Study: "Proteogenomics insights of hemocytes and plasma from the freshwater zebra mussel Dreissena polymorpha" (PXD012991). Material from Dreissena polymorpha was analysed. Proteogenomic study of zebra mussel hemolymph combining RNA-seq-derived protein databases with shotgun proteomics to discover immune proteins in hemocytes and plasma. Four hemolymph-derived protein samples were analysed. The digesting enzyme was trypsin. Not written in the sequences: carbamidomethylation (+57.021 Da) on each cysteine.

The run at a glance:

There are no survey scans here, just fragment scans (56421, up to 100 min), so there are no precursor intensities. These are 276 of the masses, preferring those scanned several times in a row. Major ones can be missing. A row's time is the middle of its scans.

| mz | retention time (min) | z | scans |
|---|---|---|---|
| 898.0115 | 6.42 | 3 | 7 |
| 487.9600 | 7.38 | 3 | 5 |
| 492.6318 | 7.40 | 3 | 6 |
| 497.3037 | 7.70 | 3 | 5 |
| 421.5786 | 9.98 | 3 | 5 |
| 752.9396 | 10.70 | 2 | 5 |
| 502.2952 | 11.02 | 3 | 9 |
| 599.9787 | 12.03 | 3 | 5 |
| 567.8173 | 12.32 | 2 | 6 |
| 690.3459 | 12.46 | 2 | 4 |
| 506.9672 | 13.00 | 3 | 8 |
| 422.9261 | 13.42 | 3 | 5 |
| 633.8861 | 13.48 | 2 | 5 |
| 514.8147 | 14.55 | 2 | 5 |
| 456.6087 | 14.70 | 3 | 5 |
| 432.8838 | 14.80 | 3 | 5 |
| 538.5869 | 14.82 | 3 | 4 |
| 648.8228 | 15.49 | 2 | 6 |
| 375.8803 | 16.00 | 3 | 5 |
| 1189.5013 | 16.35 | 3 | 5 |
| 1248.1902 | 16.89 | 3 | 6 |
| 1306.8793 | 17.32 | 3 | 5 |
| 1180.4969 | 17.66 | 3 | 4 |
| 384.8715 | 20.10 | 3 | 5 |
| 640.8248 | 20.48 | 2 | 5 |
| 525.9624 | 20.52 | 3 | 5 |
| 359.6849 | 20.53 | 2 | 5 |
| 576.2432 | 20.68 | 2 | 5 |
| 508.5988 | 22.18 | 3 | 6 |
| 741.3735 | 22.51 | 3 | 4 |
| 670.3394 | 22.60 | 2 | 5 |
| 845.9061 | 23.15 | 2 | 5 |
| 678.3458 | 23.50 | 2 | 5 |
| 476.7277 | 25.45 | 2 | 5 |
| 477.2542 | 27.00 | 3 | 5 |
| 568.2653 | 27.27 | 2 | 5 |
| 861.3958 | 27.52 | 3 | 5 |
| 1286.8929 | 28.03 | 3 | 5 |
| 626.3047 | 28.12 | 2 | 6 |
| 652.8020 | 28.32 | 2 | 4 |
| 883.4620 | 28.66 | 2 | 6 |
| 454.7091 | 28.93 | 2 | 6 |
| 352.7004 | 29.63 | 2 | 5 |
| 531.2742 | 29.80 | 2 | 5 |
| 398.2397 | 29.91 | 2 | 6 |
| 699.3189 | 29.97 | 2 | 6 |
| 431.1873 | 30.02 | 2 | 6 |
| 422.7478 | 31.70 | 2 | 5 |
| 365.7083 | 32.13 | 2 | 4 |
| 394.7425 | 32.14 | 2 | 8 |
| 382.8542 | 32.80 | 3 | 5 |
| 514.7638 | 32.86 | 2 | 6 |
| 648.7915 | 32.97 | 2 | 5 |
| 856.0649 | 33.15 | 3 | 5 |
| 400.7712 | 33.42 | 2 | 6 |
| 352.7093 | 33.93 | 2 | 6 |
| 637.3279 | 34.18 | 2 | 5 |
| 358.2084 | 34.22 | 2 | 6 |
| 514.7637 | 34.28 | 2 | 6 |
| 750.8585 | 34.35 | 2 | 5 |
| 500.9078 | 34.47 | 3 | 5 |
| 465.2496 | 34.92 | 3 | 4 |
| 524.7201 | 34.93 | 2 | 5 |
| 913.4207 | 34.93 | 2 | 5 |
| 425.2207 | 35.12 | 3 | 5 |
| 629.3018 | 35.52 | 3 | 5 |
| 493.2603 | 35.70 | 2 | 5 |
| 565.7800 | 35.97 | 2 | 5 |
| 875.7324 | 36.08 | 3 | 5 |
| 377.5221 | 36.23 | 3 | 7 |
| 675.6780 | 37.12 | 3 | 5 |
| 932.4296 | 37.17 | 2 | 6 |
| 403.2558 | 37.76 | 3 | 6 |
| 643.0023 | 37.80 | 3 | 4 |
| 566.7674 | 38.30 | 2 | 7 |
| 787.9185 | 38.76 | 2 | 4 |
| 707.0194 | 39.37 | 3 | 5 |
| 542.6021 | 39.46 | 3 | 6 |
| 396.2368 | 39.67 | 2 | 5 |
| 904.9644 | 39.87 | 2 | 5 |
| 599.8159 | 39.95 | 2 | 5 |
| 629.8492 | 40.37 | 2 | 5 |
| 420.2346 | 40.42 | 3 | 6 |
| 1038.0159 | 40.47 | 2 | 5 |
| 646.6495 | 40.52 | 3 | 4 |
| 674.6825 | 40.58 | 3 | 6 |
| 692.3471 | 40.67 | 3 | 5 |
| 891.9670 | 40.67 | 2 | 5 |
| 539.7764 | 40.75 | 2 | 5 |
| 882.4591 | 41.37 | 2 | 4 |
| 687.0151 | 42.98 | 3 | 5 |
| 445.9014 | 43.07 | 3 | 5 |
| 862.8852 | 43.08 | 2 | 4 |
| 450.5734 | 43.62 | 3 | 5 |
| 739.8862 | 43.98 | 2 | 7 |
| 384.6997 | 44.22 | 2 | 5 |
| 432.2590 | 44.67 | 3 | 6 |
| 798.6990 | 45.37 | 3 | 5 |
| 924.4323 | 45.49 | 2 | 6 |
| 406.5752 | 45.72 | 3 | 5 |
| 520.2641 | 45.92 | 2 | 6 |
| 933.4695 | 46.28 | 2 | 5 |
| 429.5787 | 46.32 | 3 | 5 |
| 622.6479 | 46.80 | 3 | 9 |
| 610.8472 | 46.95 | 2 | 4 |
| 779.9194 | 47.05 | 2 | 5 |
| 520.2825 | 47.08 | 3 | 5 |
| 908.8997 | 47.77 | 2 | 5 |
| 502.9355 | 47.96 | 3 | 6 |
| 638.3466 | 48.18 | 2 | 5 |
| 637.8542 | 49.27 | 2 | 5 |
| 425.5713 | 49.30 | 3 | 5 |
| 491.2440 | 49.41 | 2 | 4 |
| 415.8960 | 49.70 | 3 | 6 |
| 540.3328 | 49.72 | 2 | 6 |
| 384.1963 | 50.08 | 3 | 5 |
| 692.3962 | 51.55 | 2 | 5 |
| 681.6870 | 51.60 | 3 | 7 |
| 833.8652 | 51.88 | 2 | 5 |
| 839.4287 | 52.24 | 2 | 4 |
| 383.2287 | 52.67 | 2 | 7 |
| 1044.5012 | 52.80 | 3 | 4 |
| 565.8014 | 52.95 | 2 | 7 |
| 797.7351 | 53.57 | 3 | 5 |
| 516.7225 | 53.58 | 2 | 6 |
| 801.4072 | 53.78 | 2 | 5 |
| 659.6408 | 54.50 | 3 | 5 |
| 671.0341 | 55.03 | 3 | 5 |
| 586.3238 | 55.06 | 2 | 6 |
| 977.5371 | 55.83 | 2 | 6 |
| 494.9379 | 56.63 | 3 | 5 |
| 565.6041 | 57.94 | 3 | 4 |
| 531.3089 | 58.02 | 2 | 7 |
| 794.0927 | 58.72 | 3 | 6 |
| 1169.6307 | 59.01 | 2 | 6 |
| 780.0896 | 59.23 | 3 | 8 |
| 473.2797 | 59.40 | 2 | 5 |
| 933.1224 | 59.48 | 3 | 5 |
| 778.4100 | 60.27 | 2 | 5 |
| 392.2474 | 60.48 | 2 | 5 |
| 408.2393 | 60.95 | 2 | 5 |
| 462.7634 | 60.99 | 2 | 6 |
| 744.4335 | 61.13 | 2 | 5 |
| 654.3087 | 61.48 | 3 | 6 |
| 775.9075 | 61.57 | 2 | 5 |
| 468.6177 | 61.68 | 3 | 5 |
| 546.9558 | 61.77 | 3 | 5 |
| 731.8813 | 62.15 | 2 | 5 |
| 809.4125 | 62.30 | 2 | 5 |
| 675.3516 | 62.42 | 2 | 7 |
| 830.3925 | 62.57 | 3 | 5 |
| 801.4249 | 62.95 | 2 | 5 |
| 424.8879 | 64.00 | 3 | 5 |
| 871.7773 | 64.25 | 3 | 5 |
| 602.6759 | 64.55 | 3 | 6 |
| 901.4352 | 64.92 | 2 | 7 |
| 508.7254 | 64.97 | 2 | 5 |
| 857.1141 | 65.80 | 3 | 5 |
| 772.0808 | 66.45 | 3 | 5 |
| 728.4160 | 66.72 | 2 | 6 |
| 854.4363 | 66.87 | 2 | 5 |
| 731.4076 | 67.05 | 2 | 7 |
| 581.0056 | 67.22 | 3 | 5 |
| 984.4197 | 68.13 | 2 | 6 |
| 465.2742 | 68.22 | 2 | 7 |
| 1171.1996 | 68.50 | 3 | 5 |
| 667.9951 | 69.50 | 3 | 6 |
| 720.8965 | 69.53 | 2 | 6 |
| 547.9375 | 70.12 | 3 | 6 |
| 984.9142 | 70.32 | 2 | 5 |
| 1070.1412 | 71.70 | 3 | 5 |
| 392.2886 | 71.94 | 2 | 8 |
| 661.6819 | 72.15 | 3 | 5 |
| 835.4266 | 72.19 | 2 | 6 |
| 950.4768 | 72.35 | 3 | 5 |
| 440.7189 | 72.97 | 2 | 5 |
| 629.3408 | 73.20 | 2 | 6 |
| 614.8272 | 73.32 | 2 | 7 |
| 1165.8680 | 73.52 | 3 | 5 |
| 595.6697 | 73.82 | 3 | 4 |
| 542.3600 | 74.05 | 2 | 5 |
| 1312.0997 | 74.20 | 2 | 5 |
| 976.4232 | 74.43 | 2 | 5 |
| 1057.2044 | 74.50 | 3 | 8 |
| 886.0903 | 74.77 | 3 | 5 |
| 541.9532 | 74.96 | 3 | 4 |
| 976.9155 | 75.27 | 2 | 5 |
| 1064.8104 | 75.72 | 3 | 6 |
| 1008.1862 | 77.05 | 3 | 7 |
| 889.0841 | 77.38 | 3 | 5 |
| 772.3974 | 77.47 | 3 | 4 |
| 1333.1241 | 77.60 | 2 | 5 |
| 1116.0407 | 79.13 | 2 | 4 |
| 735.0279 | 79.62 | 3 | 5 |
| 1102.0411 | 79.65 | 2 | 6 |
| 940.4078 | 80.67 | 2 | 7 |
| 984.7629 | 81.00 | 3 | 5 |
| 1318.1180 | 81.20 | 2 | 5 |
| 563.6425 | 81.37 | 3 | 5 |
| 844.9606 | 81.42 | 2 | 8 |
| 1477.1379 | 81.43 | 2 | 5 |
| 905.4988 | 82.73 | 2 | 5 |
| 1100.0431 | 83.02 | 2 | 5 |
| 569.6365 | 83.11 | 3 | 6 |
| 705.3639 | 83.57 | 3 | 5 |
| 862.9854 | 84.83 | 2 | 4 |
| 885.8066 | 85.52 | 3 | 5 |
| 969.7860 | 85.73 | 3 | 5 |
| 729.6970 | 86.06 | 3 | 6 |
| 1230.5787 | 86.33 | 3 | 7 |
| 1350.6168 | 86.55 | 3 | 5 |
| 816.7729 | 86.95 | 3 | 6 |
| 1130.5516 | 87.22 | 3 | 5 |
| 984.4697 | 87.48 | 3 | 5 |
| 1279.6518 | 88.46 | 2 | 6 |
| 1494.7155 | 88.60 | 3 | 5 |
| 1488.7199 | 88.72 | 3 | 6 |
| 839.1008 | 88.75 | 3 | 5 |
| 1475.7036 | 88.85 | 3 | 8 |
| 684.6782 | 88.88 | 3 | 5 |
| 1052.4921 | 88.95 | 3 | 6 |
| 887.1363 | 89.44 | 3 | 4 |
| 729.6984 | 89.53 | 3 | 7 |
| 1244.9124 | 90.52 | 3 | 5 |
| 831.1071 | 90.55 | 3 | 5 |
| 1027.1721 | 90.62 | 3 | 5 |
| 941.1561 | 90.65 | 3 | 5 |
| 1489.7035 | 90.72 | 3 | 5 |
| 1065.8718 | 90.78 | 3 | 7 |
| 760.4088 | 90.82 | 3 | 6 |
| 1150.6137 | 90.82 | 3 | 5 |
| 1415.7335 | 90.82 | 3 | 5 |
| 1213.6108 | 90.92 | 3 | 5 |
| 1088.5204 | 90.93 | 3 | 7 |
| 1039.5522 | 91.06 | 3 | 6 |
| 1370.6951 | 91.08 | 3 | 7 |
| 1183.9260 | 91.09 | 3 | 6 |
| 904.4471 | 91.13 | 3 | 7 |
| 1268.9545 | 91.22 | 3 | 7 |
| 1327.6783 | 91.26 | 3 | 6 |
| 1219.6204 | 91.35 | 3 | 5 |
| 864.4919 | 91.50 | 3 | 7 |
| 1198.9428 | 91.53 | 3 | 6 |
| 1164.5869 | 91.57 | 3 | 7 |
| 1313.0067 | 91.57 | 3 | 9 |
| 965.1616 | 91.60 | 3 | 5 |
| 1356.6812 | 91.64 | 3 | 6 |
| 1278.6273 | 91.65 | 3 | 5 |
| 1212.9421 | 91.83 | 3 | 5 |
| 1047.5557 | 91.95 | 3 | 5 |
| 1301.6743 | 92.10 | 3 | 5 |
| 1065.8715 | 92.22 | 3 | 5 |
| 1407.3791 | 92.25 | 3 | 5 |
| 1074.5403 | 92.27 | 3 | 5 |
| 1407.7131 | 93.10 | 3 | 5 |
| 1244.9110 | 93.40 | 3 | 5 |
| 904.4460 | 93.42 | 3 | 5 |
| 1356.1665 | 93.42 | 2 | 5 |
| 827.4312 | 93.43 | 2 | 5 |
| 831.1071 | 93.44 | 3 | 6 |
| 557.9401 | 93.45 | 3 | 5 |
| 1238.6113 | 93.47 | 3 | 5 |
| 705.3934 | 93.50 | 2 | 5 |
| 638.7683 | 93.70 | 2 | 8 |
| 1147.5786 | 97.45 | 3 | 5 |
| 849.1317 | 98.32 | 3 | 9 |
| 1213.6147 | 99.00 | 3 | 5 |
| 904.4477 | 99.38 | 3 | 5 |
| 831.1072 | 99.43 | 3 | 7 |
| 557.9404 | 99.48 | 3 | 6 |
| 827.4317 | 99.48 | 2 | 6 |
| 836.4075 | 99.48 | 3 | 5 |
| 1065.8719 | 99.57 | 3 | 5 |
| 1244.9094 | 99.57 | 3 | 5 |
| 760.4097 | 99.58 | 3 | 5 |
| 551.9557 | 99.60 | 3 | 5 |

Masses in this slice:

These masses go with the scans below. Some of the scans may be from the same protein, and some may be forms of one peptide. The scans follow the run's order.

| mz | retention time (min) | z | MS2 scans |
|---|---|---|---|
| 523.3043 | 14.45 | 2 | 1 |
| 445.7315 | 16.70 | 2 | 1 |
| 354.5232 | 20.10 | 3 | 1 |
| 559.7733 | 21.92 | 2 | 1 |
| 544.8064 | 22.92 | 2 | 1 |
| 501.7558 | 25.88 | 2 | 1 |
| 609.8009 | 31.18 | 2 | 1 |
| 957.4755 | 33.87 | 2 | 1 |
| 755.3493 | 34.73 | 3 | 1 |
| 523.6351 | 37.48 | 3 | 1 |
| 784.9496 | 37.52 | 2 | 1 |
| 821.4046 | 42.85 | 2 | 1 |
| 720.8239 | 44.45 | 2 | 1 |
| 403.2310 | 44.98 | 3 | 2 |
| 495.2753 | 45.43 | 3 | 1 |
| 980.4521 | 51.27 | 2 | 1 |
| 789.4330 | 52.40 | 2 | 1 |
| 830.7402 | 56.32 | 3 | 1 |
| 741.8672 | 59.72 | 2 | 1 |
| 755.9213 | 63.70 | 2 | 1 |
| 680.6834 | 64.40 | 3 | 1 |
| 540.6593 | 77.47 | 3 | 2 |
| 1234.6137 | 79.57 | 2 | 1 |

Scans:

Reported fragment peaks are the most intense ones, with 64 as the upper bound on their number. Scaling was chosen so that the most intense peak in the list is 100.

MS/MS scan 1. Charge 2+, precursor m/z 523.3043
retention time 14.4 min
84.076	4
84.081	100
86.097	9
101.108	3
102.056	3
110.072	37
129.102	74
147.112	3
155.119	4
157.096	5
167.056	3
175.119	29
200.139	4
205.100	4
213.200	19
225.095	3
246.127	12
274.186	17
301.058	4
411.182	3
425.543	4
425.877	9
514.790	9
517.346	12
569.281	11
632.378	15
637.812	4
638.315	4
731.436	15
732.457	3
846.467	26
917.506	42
What each peak is: 84.081 -> imm K-NH3 | 86.097 -> imm L/I | 101.108 -> a1 | 175.119 -> y1 | 200.139 -> b2 | 514.790 -> precursor-NH3^2 | 517.346 -> y4 | 632.378 -> y5 | 731.436 -> y6 | 846.467 -> y7 | 917.506 -> y8
Plausible peptides: {"KADVDLTKR": "99%"}
Source protein: Small ribosomal subunit protein uS13 (DPMN_152535, A0A9D4FJ26)

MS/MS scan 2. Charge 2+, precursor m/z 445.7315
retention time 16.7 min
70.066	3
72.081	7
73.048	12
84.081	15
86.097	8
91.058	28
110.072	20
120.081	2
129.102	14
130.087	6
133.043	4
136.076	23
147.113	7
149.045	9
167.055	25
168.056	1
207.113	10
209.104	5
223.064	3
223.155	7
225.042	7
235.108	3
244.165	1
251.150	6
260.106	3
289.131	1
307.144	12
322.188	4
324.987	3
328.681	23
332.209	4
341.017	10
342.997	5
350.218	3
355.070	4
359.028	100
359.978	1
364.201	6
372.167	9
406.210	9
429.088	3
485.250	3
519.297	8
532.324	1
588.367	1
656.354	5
What each peak is: 72.081 -> imm V | 84.081 -> imm K-NH3 | 86.097 -> imm L/I | 110.072 -> imm H | 129.102 -> y1-H2O | 130.087 -> y1-NH3 | 133.043 -> imm C(cam) | 136.076 -> imm Y | 147.113 -> y1 | 207.113 -> a2 | 235.108 -> b2 | 289.131 -> y2-H2O | 307.144 -> y2 | 322.188 -> internal-AHI | 328.681 -> y5^2 | 350.218 -> internal-HIV | 364.201 -> y6^2 | 372.167 -> b3 | 406.210 -> y3 | 485.250 -> b4 | 519.297 -> y4 | 656.354 -> y5
Plausible peptides: {"YAHIVCK": "99%"}
Source protein: Small ribosomal subunit protein uS13 (DPMN_152535, A0A9D4FJ26)

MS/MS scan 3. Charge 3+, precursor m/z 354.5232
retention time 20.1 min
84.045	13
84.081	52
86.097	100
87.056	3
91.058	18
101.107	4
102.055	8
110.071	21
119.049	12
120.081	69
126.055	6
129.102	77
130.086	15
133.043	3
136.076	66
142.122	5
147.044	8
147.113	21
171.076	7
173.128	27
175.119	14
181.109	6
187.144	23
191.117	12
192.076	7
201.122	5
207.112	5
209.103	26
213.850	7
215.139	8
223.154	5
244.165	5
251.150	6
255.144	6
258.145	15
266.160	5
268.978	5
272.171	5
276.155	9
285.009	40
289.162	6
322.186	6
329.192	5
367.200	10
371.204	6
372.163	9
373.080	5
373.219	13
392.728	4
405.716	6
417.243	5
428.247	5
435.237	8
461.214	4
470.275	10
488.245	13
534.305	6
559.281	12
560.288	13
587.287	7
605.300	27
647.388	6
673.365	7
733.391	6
What each peak is: no assignments
Plausible peptides: no reliable match

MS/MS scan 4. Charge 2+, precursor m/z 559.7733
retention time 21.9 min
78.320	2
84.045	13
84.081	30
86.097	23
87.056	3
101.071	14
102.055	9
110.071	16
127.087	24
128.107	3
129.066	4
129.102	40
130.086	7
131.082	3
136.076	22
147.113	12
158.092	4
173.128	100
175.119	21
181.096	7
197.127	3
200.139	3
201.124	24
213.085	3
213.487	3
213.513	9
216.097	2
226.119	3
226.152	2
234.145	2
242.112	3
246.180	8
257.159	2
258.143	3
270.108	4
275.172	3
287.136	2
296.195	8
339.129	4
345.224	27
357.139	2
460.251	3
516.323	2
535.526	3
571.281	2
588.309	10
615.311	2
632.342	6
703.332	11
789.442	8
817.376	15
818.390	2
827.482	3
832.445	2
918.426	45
What each peak is: 84.045 -> imm Q-NH3 | 86.097 -> imm L/I | 87.056 -> imm N | 101.071 -> imm Q | 158.092 -> y1-NH3 | 173.128 -> a2 | 175.119 -> y1 | 201.124 -> b2 | 216.097 -> internal-TN | 345.224 -> y3 | 460.251 -> y4 | 571.281 -> y5-NH3 | 588.309 -> y5 | 703.332 -> y6 | 817.376 -> y7 | 918.426 -> y8
Plausible peptides: {"TVTNDQDGLR": "99%"}
Source protein: dynamin GTPase (DPMN_129949, A0A9D4H239)

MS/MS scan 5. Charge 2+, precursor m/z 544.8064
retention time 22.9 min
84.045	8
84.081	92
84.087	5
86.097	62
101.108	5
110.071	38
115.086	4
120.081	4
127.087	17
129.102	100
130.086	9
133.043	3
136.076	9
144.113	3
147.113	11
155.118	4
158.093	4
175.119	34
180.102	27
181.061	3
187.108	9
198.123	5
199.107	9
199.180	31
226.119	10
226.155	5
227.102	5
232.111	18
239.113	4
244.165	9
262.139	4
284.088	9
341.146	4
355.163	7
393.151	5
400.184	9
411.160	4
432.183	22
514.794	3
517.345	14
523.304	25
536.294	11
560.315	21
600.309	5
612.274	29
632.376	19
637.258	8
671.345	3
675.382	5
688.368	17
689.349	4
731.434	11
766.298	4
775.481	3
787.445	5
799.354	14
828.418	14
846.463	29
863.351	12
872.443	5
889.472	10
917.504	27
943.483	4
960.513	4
What each peak is: no assignments
Plausible peptides: unidentified

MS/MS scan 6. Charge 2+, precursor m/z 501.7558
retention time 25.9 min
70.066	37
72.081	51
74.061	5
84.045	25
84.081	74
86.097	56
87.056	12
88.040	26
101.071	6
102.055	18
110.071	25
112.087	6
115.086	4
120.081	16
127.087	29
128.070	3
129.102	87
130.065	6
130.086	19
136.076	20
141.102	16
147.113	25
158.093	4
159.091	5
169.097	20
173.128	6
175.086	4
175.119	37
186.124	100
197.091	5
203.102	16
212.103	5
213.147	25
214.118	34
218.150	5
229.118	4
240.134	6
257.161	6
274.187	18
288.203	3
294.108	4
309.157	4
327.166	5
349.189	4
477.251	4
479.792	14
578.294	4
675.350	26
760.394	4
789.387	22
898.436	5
What each peak is: 70.066 -> imm P | 72.081 -> imm V | 74.061 -> imm T | 84.045 -> imm Q-NH3 | 84.081 -> imm K-NH3 | 87.056 -> a1 | 101.071 -> imm Q | 129.102 -> y1-H2O | 130.086 -> y1-NH3 | 147.113 -> y1 | 186.124 -> a2 | 197.091 -> b2-NH3 | 214.118 -> b2 | 218.150 -> y2 | 309.157 -> internal-PTQ-H2O | 327.166 -> internal-PTQ | 349.189 -> y3 | 477.251 -> y4 | 578.294 -> y5 | 675.350 -> y6 | 789.387 -> y7
Plausible peptides: {"NVNPTQMAK": "99%"}
Source protein: Signal recognition particle 54 kDa protein (DPMN_087353, A0A9D4QW16)

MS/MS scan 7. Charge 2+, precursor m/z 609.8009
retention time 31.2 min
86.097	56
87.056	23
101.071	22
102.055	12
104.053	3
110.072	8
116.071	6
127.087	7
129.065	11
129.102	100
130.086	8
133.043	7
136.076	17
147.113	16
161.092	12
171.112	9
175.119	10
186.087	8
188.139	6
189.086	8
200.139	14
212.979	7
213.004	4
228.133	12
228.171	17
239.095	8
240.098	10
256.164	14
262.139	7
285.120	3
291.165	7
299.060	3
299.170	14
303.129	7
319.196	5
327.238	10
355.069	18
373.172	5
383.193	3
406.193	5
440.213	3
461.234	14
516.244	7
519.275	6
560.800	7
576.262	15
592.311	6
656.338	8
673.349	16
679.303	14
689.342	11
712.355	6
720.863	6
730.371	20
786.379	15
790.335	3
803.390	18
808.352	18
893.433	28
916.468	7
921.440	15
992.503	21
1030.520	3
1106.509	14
What each peak is: 86.097 -> imm L/I | 87.056 -> imm N | 101.071 -> imm Q | 129.102 -> y1-H2O | 130.086 -> y1-NH3 | 147.113 -> y1 | 161.092 -> a2 | 189.086 -> b2 | 262.139 -> y2 | 285.120 -> b3-H2O | 303.129 -> b3 | 373.172 -> y3-NH3 | 461.234 -> y4 | 576.262 -> y5 | 689.342 -> y6 | 803.390 -> y7 | 916.468 -> y8 | 1030.520 -> y9
Plausible peptides: {"TSNLNLDAQDK": "99%"}
Source protein: Poly [ADP-ribose] polymerase (DPMN_097140, A0A9D4R635)

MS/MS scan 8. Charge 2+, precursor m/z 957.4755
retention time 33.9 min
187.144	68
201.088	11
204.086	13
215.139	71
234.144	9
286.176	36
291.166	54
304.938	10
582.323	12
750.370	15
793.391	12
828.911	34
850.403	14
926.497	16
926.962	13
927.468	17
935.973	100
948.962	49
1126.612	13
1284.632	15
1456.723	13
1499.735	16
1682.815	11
What each peak is: no assignments
Plausible peptides: not identified

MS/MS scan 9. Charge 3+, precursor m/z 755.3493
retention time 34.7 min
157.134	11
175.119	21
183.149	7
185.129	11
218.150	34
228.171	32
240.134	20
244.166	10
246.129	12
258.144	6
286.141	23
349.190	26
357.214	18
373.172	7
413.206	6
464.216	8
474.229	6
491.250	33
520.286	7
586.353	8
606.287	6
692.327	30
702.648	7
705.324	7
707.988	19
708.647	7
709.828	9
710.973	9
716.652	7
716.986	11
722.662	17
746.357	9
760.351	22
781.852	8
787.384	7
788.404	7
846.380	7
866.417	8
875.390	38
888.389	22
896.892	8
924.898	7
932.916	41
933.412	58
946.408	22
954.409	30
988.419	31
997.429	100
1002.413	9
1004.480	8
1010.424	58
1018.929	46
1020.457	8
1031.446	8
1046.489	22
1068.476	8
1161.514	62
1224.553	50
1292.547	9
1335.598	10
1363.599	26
What each peak is: 240.134 -> b2-H2O | 244.166 -> y2 | 258.144 -> b2 | 373.172 -> y7^2 | 709.828 -> b12^2 | 760.351 -> b13^2 | 846.380 -> y8 | 888.389 -> b16-NH3^2 | 896.892 -> b16^2 | 946.408 -> y17-H2O^2 | 1002.413 -> b9-H2O | 1020.457 -> b9
Plausible peptides: {"[+43.0058]-LTPSGYDWGRQNTDTGNNPK": "30%"}
Source protein: Pre-mRNA-processing-splicing factor 8 (DPMN_007456, A0A9D4RWF7), if the peptide is right

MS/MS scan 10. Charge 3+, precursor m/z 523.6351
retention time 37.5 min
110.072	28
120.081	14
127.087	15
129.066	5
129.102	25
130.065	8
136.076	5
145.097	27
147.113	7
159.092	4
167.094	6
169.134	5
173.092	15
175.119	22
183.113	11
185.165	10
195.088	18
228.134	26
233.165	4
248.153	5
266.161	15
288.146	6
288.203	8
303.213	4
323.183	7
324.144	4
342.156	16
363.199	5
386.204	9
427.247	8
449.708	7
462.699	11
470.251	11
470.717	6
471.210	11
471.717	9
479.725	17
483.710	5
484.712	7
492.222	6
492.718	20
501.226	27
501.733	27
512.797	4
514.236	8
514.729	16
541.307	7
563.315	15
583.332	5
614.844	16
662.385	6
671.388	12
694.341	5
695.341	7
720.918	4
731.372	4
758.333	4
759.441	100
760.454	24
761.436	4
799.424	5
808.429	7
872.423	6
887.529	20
What each peak is: 110.072 -> imm H | 120.081 -> imm F | 129.066 -> b2 | 175.119 -> y1 | 228.134 -> b3 | 323.183 -> y6-NH3^2 | 342.156 -> internal-FGH | 363.199 -> y3 | 470.251 -> internal-FGHK | 512.797 -> y9^2 | 541.307 -> y10^2 | 563.315 -> y5 | 614.844 -> y11^2 | 662.385 -> y6 | 671.388 -> y12^2 | 720.918 -> y13^2 | 759.441 -> y7 | 887.529 -> y8
Plausible peptides: {"GAVIFGHKPVSITSR": "99%"}
Source protein: Uncharacterized protein (DPMN_116263, A0A9D4QTE2)

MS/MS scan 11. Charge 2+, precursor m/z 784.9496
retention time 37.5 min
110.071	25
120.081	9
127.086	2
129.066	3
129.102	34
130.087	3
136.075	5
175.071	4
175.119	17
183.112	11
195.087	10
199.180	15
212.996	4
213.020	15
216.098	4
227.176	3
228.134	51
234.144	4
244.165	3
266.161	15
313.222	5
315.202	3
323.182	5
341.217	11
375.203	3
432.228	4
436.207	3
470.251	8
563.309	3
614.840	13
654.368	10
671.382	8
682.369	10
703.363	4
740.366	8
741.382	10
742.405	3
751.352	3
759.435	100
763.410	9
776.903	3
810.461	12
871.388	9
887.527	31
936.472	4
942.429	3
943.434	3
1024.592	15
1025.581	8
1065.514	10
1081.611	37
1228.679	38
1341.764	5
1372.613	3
Same neutral mass as scan 10, at another charge and at about the same time. The peaks in common include that scan's b2, b3, y1, y5, y7, y8, y11^2 and y12^2.
What each peak is: 110.071 -> imm H | 120.081 -> imm F | 129.066 -> b2 | 175.119 -> y1 | 195.087 -> internal-GH | 228.134 -> b3 | 266.161 -> internal-HK | 313.222 -> a4 | 323.182 -> internal-GHK | 341.217 -> b4 | 470.251 -> internal-FGHK | 563.309 -> y5 | 614.840 -> y11^2 | 654.368 -> b13^2 | 671.382 -> y12^2 | 682.369 -> b7 | 742.405 -> y7-NH3 | 759.435 -> y7 | 810.461 -> b8 | 887.527 -> y8 | 1024.592 -> y9 | 1081.611 -> y10 | 1228.679 -> y11 | 1341.764 -> y12
Plausible peptides: {"GAVIFGHKPVSITSR": "99%"}
Source protein: Uncharacterized protein (DPMN_116263, A0A9D4QTE2)

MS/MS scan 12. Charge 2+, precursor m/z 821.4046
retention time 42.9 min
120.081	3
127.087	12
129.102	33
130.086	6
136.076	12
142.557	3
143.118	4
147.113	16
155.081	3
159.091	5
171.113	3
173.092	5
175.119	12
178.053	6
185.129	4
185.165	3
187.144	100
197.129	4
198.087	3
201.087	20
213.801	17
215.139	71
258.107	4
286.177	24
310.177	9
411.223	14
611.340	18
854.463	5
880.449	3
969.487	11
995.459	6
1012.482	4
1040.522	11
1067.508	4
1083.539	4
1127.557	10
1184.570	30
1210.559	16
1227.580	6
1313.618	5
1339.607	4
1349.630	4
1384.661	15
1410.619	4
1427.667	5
What each peak is: no assignments
Plausible peptides: no confident match

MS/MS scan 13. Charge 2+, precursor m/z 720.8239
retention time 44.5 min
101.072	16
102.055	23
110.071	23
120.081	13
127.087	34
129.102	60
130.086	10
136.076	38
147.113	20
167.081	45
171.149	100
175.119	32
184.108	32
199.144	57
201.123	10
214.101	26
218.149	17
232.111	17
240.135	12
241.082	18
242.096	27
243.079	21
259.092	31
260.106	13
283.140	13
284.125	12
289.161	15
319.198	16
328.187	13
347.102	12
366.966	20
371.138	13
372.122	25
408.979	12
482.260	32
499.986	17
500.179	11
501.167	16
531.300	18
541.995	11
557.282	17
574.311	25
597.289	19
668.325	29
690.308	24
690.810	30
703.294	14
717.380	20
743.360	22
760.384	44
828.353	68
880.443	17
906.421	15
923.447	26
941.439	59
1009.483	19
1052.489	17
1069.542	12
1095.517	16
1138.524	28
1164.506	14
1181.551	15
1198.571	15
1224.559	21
What each peak is: 101.072 -> a1 | 102.055 -> imm E | 136.076 -> imm Y | 175.119 -> y1 | 232.111 -> a2 | 242.096 -> b2-H2O | 243.079 -> b2-NH3 | 260.106 -> b2 | 289.161 -> y2 | 371.138 -> b3-H2O | 372.122 -> b3-NH3 | 500.179 -> b4-H2O | 501.167 -> b4-NH3 | 557.282 -> y4-NH3 | 743.360 -> y5-NH3 | 760.384 -> y5 | 906.421 -> y6-NH3 | 923.447 -> y6 | 1052.489 -> y7 | 1164.506 -> y8-NH3
Plausible peptides: {"QMEEYWNK[+43.0058]NR": "90%"}
Source protein: Succinate dehydrogenase cytochrome b560 subunit, mitochondrial (DPMN_075748, A0A9D3YHK1)

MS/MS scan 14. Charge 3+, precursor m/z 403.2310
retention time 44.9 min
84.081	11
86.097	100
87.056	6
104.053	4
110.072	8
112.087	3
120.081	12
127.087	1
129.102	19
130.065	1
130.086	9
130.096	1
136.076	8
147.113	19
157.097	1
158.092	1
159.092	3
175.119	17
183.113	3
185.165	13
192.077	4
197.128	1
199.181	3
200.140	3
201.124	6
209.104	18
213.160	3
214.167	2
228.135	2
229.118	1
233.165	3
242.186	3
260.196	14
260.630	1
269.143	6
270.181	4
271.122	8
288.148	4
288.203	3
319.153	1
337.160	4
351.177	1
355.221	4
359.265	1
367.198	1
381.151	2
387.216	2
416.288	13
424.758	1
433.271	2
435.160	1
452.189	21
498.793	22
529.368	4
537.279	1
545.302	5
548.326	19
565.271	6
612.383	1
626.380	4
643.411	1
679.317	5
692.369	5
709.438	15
What each peak is: 84.081 -> imm K-NH3 | 86.097 -> imm L/I | 87.056 -> imm N | 110.072 -> imm H | 129.102 -> y1-H2O | 130.086 -> y1-NH3 | 147.113 -> y1 | 157.097 -> internal-GV | 185.165 -> internal-VL-CO | 200.140 -> internal-LN-CO | 201.124 -> internal-DL-CO | 209.104 -> b2 | 213.160 -> internal-VL | 228.135 -> internal-LN | 229.118 -> internal-DL | 242.186 -> y2-H2O | 260.196 -> y2 | 270.181 -> internal-LGV | 319.153 -> b3-H2O | 337.160 -> b3 | 359.265 -> y3 | 381.151 -> internal-HQD | 416.288 -> y4 | 435.160 -> b4-NH3 | 452.189 -> b4 | 529.368 -> y5 | 537.279 -> a5 | 565.271 -> b5 | 626.380 -> y6-NH3 | 643.411 -> y6 | 679.317 -> b6
Plausible peptides: {"AHQDLNLGVLK": "99%"}
Source protein: Poly [ADP-ribose] polymerase (DPMN_097140, A0A9D4R635)

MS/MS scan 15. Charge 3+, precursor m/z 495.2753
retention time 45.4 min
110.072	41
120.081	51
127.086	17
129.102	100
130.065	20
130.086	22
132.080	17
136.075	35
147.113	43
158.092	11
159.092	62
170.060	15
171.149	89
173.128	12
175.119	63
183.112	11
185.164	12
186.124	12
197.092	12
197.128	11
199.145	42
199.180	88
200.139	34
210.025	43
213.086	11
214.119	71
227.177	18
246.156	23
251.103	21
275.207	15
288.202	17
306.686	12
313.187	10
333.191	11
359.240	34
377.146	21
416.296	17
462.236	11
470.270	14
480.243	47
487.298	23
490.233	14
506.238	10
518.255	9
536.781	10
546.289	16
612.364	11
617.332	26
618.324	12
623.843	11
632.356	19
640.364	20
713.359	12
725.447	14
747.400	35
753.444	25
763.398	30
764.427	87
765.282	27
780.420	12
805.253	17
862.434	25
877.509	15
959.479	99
What each peak is: 158.092 -> y1-NH3 | 171.149 -> a2 | 175.119 -> y1 | 199.145 -> b2 | 200.139 -> y3-NH3^2 | 288.202 -> y2 | 313.187 -> internal-VVN | 416.296 -> y3 | 480.243 -> y8^2 | 536.781 -> y9^2 | 747.400 -> y6 | 862.434 -> y7 | 959.479 -> y8
Plausible peptides: {"VVVNLPDSEDKIR": "99%"}
Source protein: Uncharacterized protein (DPMN_116263, A0A9D4QTE2)

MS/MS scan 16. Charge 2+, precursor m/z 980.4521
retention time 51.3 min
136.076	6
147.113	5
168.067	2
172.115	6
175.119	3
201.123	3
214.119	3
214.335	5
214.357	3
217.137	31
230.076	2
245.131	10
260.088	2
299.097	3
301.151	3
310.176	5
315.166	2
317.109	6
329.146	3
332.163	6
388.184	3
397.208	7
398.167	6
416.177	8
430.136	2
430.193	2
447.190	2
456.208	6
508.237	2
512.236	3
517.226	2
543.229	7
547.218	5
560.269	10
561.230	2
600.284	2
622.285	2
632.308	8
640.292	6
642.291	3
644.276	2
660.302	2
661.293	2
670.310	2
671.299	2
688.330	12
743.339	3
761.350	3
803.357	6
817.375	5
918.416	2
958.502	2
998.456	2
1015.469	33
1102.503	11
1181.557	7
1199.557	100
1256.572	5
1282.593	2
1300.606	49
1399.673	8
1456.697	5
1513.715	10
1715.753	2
What each peak is: 136.076 -> imm Y | 147.113 -> y1 | 201.123 -> internal-VT | 214.119 -> internal-GGV | 310.176 -> y2 | 315.166 -> internal-GGVT | 397.208 -> y3 | 447.190 -> b4 | 456.208 -> internal-PTEQ | 512.236 -> internal-PSPTE | 543.229 -> b6-H2O | 560.269 -> y4 | 561.230 -> b6 | 600.284 -> y10^2 | 632.308 -> a7 | 640.292 -> internal-PSPTEQ | 642.291 -> b7-H2O | 660.302 -> b7 | 671.299 -> y5-NH3 | 688.330 -> y5 | 743.339 -> b8-H2O | 761.350 -> b8 | 817.375 -> y6 | 918.416 -> y7 | 998.456 -> y8-NH3 | 1015.469 -> y8 | 1102.503 -> y9 | 1181.557 -> y10-H2O | 1199.557 -> y10 | 1282.593 -> y11-H2O | 1300.606 -> y11 | 1399.673 -> y12 | 1456.697 -> y13 | 1513.715 -> y14
Plausible peptides: {"M[+15.9949]LS[+27.9949]AGGVTPSPTEQYSYK": "80%", "[+27.9949]-M[+15.9949]LSAGGVTPSPTEQYSYK": "5%"}
Source protein: Uncharacterized protein (DPMN_126191, A0A9D4GV94)

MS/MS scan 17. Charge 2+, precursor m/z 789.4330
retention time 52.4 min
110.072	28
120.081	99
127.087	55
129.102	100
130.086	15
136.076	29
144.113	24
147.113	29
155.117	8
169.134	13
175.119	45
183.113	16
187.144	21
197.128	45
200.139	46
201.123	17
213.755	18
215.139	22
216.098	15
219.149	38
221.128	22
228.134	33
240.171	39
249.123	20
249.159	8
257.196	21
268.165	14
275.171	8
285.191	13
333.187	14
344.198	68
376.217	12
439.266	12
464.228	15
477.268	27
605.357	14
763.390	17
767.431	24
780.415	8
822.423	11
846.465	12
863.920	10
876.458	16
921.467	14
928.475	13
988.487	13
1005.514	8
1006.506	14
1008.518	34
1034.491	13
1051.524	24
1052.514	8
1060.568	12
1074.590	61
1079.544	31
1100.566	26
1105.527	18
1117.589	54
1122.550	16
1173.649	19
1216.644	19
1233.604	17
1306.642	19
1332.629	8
What each peak is: 120.081 -> imm F | 129.102 -> y1-H2O | 130.086 -> y1-NH3 | 147.113 -> y1 | 187.144 -> a2 | 197.128 -> b2-H2O | 200.139 -> y2-H2O | 201.123 -> y2-NH3 | 215.139 -> b2 | 275.171 -> y3 | 344.198 -> b3-H2O | 376.217 -> y4 | 477.268 -> y5 | 1060.568 -> y10 | 1100.566 -> y11-NH3 | 1117.589 -> y11 | 1216.644 -> y12
Plausible peptides: {"ITFVGGNQLK[+43.0058]TTGAK": "35%"}
Source protein: DZF domain-containing protein (DPMN_110979, A0A9D4QNK2), if the peptide is right

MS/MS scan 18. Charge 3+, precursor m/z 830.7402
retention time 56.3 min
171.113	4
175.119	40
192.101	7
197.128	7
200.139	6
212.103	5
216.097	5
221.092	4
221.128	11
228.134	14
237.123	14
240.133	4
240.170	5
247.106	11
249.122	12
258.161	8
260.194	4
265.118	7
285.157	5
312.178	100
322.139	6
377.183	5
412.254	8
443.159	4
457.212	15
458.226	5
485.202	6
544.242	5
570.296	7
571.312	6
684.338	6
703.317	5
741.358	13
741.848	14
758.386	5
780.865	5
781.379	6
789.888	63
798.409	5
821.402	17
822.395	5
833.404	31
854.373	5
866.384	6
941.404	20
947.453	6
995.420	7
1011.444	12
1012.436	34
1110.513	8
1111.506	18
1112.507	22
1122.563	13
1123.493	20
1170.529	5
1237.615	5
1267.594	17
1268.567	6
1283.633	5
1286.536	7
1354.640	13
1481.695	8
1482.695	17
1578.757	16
What each peak is: 171.113 -> internal-GI | 175.119 -> y1 | 200.139 -> internal-IN-CO | 221.092 -> internal-YG | 228.134 -> internal-IN | 237.123 -> a2 | 247.106 -> b2-H2O | 265.118 -> b2 | 285.157 -> internal-GIN | 312.178 -> y2 | 322.139 -> internal-TYG | 485.202 -> b4 | 544.242 -> internal-PPFDS | 684.338 -> y5 | 741.358 -> y12^2 | 781.379 -> y13-NH3^2 | 789.888 -> y13^2 | 821.402 -> y6 | 833.404 -> y14^2 | 1122.563 -> y9 | 1481.695 -> y12 | 1578.757 -> y13
Plausible peptides: {"YTYGINISPPFDSTIHKEDHR": "99%"}
Source protein: Uncharacterized protein (DPMN_116263, A0A9D4QTE2)

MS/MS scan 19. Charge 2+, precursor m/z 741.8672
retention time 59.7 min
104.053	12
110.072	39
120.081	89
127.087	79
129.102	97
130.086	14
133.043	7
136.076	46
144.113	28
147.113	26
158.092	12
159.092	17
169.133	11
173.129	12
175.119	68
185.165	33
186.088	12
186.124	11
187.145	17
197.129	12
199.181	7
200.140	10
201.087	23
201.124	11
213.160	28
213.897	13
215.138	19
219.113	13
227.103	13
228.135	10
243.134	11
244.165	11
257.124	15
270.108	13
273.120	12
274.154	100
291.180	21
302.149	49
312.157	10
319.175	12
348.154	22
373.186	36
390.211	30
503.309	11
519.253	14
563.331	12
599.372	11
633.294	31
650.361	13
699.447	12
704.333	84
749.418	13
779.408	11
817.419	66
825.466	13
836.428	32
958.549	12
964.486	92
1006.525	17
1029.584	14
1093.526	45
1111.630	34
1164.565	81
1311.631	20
What each peak is: 120.081 -> imm F | 144.113 -> a1 | 158.092 -> y1-NH3 | 175.119 -> y1 | 186.088 -> internal-AN | 201.087 -> internal-AE | 219.113 -> internal-FA | 291.180 -> a2 | 302.149 -> b2-NH3 | 319.175 -> b2 | 348.154 -> internal-FAE | 373.186 -> b3-NH3 | 390.211 -> b3 | 519.253 -> b4 | 633.294 -> y5 | 704.333 -> y6 | 779.408 -> b6 | 817.419 -> y7 | 964.486 -> b8 | 1093.526 -> b9 | 1164.565 -> y10 | 1311.631 -> y11
Plausible peptides: {"K[+43.0058]FAEFLANESQR": "85%"}
Source protein: Coatomer subunit epsilon (DPMN_073255, A0A9D4BYP7)

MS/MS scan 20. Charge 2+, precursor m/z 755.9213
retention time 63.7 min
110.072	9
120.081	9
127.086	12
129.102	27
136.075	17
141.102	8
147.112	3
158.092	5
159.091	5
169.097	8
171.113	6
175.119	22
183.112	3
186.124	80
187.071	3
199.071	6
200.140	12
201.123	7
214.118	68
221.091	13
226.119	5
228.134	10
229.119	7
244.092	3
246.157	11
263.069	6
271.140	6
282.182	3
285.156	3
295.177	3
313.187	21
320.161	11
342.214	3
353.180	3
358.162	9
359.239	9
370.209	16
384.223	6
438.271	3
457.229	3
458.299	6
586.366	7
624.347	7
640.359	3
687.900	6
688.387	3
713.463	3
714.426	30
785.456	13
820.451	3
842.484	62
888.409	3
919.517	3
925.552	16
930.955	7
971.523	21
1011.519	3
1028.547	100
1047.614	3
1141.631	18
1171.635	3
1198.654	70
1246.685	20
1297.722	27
What each peak is: 158.092 -> y1-NH3 | 171.113 -> internal-GL | 175.119 -> y1 | 186.124 -> a2 | 187.071 -> internal-GE | 200.140 -> internal-NI-CO | 214.118 -> b2 | 228.134 -> internal-NI | 244.092 -> internal-GEG | 246.157 -> y2 | 295.177 -> b3-H2O | 313.187 -> b3 | 342.214 -> y3-NH3 | 353.180 -> b4-NH3 | 359.239 -> y3 | 370.209 -> b4 | 586.366 -> y5 | 640.359 -> y14-H2O^2 | 714.426 -> y7 | 785.456 -> y8 | 842.484 -> y9 | 971.523 -> y10 | 1011.519 -> y11-NH3 | 1028.547 -> y11 | 1141.631 -> y12 | 1198.654 -> y13 | 1297.722 -> y14
Plausible peptides: {"NVVGLGEGAGANILAR": "99%"}
Source protein: Uncharacterized protein (DPMN_166869, A0A9D4IUJ2)

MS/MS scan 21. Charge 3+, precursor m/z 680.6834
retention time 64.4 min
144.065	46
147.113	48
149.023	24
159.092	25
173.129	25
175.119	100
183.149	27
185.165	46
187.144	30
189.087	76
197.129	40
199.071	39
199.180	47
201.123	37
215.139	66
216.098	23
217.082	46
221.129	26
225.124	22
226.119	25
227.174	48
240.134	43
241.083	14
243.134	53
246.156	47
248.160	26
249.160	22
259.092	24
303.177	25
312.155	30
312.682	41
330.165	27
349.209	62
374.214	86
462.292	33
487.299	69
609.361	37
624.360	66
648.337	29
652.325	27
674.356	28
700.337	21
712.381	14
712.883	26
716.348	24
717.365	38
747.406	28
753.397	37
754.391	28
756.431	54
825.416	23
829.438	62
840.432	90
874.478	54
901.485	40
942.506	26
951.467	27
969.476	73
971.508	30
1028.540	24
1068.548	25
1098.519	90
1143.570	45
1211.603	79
What each peak is: 175.119 -> y1 | 240.134 -> b2-H2O | 303.177 -> y2 | 312.155 -> internal-IDT-H2O | 312.682 -> y5^2 | 330.165 -> internal-IDT | 374.214 -> y3 | 487.299 -> y4 | 624.360 -> y5 | 700.337 -> b12-NH3^2 | 716.348 -> b6 | 753.397 -> y6 | 829.438 -> b7 | 840.432 -> y7 | 942.506 -> b8 | 951.467 -> y8-H2O | 969.476 -> y8 | 1098.519 -> y9 | 1211.603 -> y10
Plausible peptides: {"KEEIDTLLEESEHIAQR": "90%"}
Source protein: dynamin GTPase (DPMN_129949, A0A9D4H239)

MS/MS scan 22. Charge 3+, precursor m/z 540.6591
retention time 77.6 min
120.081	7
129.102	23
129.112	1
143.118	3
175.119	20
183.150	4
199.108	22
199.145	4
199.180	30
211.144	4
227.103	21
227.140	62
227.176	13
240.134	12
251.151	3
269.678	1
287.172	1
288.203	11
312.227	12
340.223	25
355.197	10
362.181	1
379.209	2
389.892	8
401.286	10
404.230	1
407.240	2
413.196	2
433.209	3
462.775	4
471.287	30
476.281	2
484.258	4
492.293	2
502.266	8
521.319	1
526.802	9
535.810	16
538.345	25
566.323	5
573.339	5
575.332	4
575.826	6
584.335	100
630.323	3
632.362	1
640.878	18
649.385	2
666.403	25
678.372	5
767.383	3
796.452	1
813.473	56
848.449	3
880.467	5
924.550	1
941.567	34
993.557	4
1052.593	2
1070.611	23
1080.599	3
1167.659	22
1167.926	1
What each peak is: 120.081 -> imm F | 129.112 -> imm R | 175.119 -> y1 | 183.150 -> internal-IP-CO | 199.108 -> internal-PE-CO | 199.145 -> a2 | 199.180 -> internal-LI-CO | 211.144 -> internal-IP | 227.103 -> internal-PE | 227.140 -> b2 | 227.176 -> internal-LI | 251.151 -> internal-HI | 269.678 -> y4^2 | 288.203 -> y2 | 312.227 -> a3 | 340.223 -> b3 | 355.197 -> internal-PEK | 379.209 -> internal-QHI | 401.286 -> y3 | 404.230 -> internal-KFQ | 407.240 -> y6^2 | 413.196 -> internal-FQH | 462.775 -> y7-NH3^2 | 471.287 -> y7^2 | 492.293 -> internal-QHIL | 502.266 -> internal-PEKF | 521.319 -> y4-NH3 | 526.802 -> y8-H2O^2 | 535.810 -> y8^2 | 538.345 -> y4 | 575.332 -> y9-H2O^2 | 575.826 -> y9-NH3^2 | 584.335 -> y9^2 | 630.323 -> internal-PEKFQ | 632.362 -> y10-NH3^2 | 640.878 -> y10^2 | 666.403 -> y5 | 767.383 -> internal-PEKFQH | 796.452 -> y6-NH3 | 813.473 -> y6 | 941.567 -> y7 | 1052.593 -> y8-H2O | 1070.611 -> y8 | 1167.659 -> y9
Plausible peptides: {"[+42.0106]-ALIIPEKFQHILR": "99%"}
Source protein: Small ribosomal subunit protein uS13 (DPMN_152535, A0A9D4FJ26)

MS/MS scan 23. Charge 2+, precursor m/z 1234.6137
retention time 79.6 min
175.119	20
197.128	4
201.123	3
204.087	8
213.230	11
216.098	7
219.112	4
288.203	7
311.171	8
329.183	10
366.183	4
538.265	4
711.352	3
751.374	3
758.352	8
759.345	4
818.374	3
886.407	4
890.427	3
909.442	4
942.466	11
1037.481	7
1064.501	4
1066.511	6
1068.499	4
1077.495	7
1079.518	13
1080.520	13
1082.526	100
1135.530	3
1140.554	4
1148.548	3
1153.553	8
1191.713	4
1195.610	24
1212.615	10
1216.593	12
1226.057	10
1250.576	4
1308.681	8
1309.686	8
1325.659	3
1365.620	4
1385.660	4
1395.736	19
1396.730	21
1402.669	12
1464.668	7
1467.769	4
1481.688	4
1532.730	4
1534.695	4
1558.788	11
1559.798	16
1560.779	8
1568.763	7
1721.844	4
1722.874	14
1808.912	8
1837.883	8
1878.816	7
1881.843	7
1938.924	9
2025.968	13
What each peak is: 175.119 -> y1 | 201.123 -> b2 | 311.171 -> b3-H2O | 329.183 -> b3 | 538.265 -> y4 | 758.352 -> y6 | 886.407 -> y7 | 890.427 -> b8-H2O | 1064.501 -> y9-H2O | 1082.526 -> y9 | 1195.610 -> y10 | 1308.681 -> y11 | 1309.686 -> y11 M+1 | 1395.736 -> y12 | 1396.730 -> y12 M+1 | 1558.788 -> y13 | 1559.798 -> y13 M+1 | 1721.844 -> y14
Plausible peptides: {"ISQLSTDYYSLIPVQGYAYER selected as M+2": "99%"}
Source protein: Poly [ADP-ribose] polymerase (DPMN_097140, A0A9D4R635)

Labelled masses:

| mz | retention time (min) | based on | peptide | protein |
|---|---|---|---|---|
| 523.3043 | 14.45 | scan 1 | KADVDLTKR | Small ribosomal subunit protein uS13 (A0A9D4FJ26) |
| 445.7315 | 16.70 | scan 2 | YAHIVCK | Small ribosomal subunit protein uS13 (A0A9D4FJ26) |
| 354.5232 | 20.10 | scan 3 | unassigned | - |
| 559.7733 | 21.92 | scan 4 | TVTNDQDGLR | dynamin GTPase (A0A9D4H239) |
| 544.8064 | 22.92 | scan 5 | unassigned | - |
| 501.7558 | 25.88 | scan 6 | NVNPTQMAK | Signal recognition particle 54 kDa protein (A0A9D4QW16) |
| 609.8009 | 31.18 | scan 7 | TSNLNLDAQDK | Poly [ADP-ribose] polymerase (A0A9D4R635) |
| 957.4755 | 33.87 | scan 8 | unassigned | - |
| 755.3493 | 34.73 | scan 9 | [+43.0058]-LTPSGYDWGRQNTDTGNNPK (only a guess) | Pre-mRNA-processing-splicing factor 8 (A0A9D4RWF7), if the peptide is right |
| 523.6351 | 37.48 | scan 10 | GAVIFGHKPVSITSR | Uncharacterized protein (A0A9D4QTE2) |
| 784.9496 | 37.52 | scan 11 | GAVIFGHKPVSITSR | Uncharacterized protein (A0A9D4QTE2) |
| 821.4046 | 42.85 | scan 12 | unassigned | - |
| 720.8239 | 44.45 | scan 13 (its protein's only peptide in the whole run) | QMEEYWNK[+43.0058]NR | Succinate dehydrogenase cytochrome b560 subunit, mitochondrial (A0A9D3YHK1) (rests on one peptide) |
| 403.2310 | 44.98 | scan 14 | AHQDLNLGVLK | Poly [ADP-ribose] polymerase (A0A9D4R635) |
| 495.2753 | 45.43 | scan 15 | VVVNLPDSEDKIR | Uncharacterized protein (A0A9D4QTE2) |
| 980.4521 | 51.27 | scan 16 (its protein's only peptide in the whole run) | M[+15.9949]LS[+27.9949]AGGVTPSPTEQYSYK (site uncertain) | Uncharacterized protein (A0A9D4GV94) (rests on one peptide) |
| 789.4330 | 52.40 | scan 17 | ITFVGGNQLK[+43.0058]TTGAK (only a guess) | DZF domain-containing protein (A0A9D4QNK2), if the peptide is right |
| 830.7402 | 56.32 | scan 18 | YTYGINISPPFDSTIHKEDHR | Uncharacterized protein (A0A9D4QTE2) |
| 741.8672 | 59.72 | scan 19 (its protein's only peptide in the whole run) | K[+43.0058]FAEFLANESQR | Coatomer subunit epsilon (A0A9D4BYP7) (rests on one peptide) |
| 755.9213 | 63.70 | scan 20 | NVVGLGEGAGANILAR | Uncharacterized protein (A0A9D4IUJ2) |
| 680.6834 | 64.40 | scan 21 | KEEIDTLLEESEHIAQR | dynamin GTPase (A0A9D4H239) |
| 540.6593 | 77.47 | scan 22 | [+42.0106]-ALIIPEKFQHILR | Small ribosomal subunit protein uS13 (A0A9D4FJ26) |
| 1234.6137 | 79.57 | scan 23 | ISQLSTDYYSLIPVQGYAYER selected as M+2 | Poly [ADP-ribose] polymerase (A0A9D4R635) |

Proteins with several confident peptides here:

- Scans 1, 2 and 22: 3 peptides of Small ribosomal subunit protein uS13 (DPMN_152535, A0A9D4FJ26). These scans cover residues 2-14 and 40-55 of its 152 residues.
- Scans 4 and 21: 2 peptides of dynamin GTPase (DPMN_129949, A0A9D4H239). These scans cover residues 509-518 and 670-686 of its 713 residues.
- Scans 7, 14 and 23: 3 peptides of Poly [ADP-ribose] polymerase (DPMN_097140, A0A9D4R635). These scans cover residues 34-44, 281-291 and 627-647 of its 903 residues.
- Scans 10, 11, 15 and 18: 3 peptides of Uncharacterized protein (DPMN_116263, A0A9D4QTE2). These scans cover residues 187-201, 205-225 and 294-306 of its 338 residues.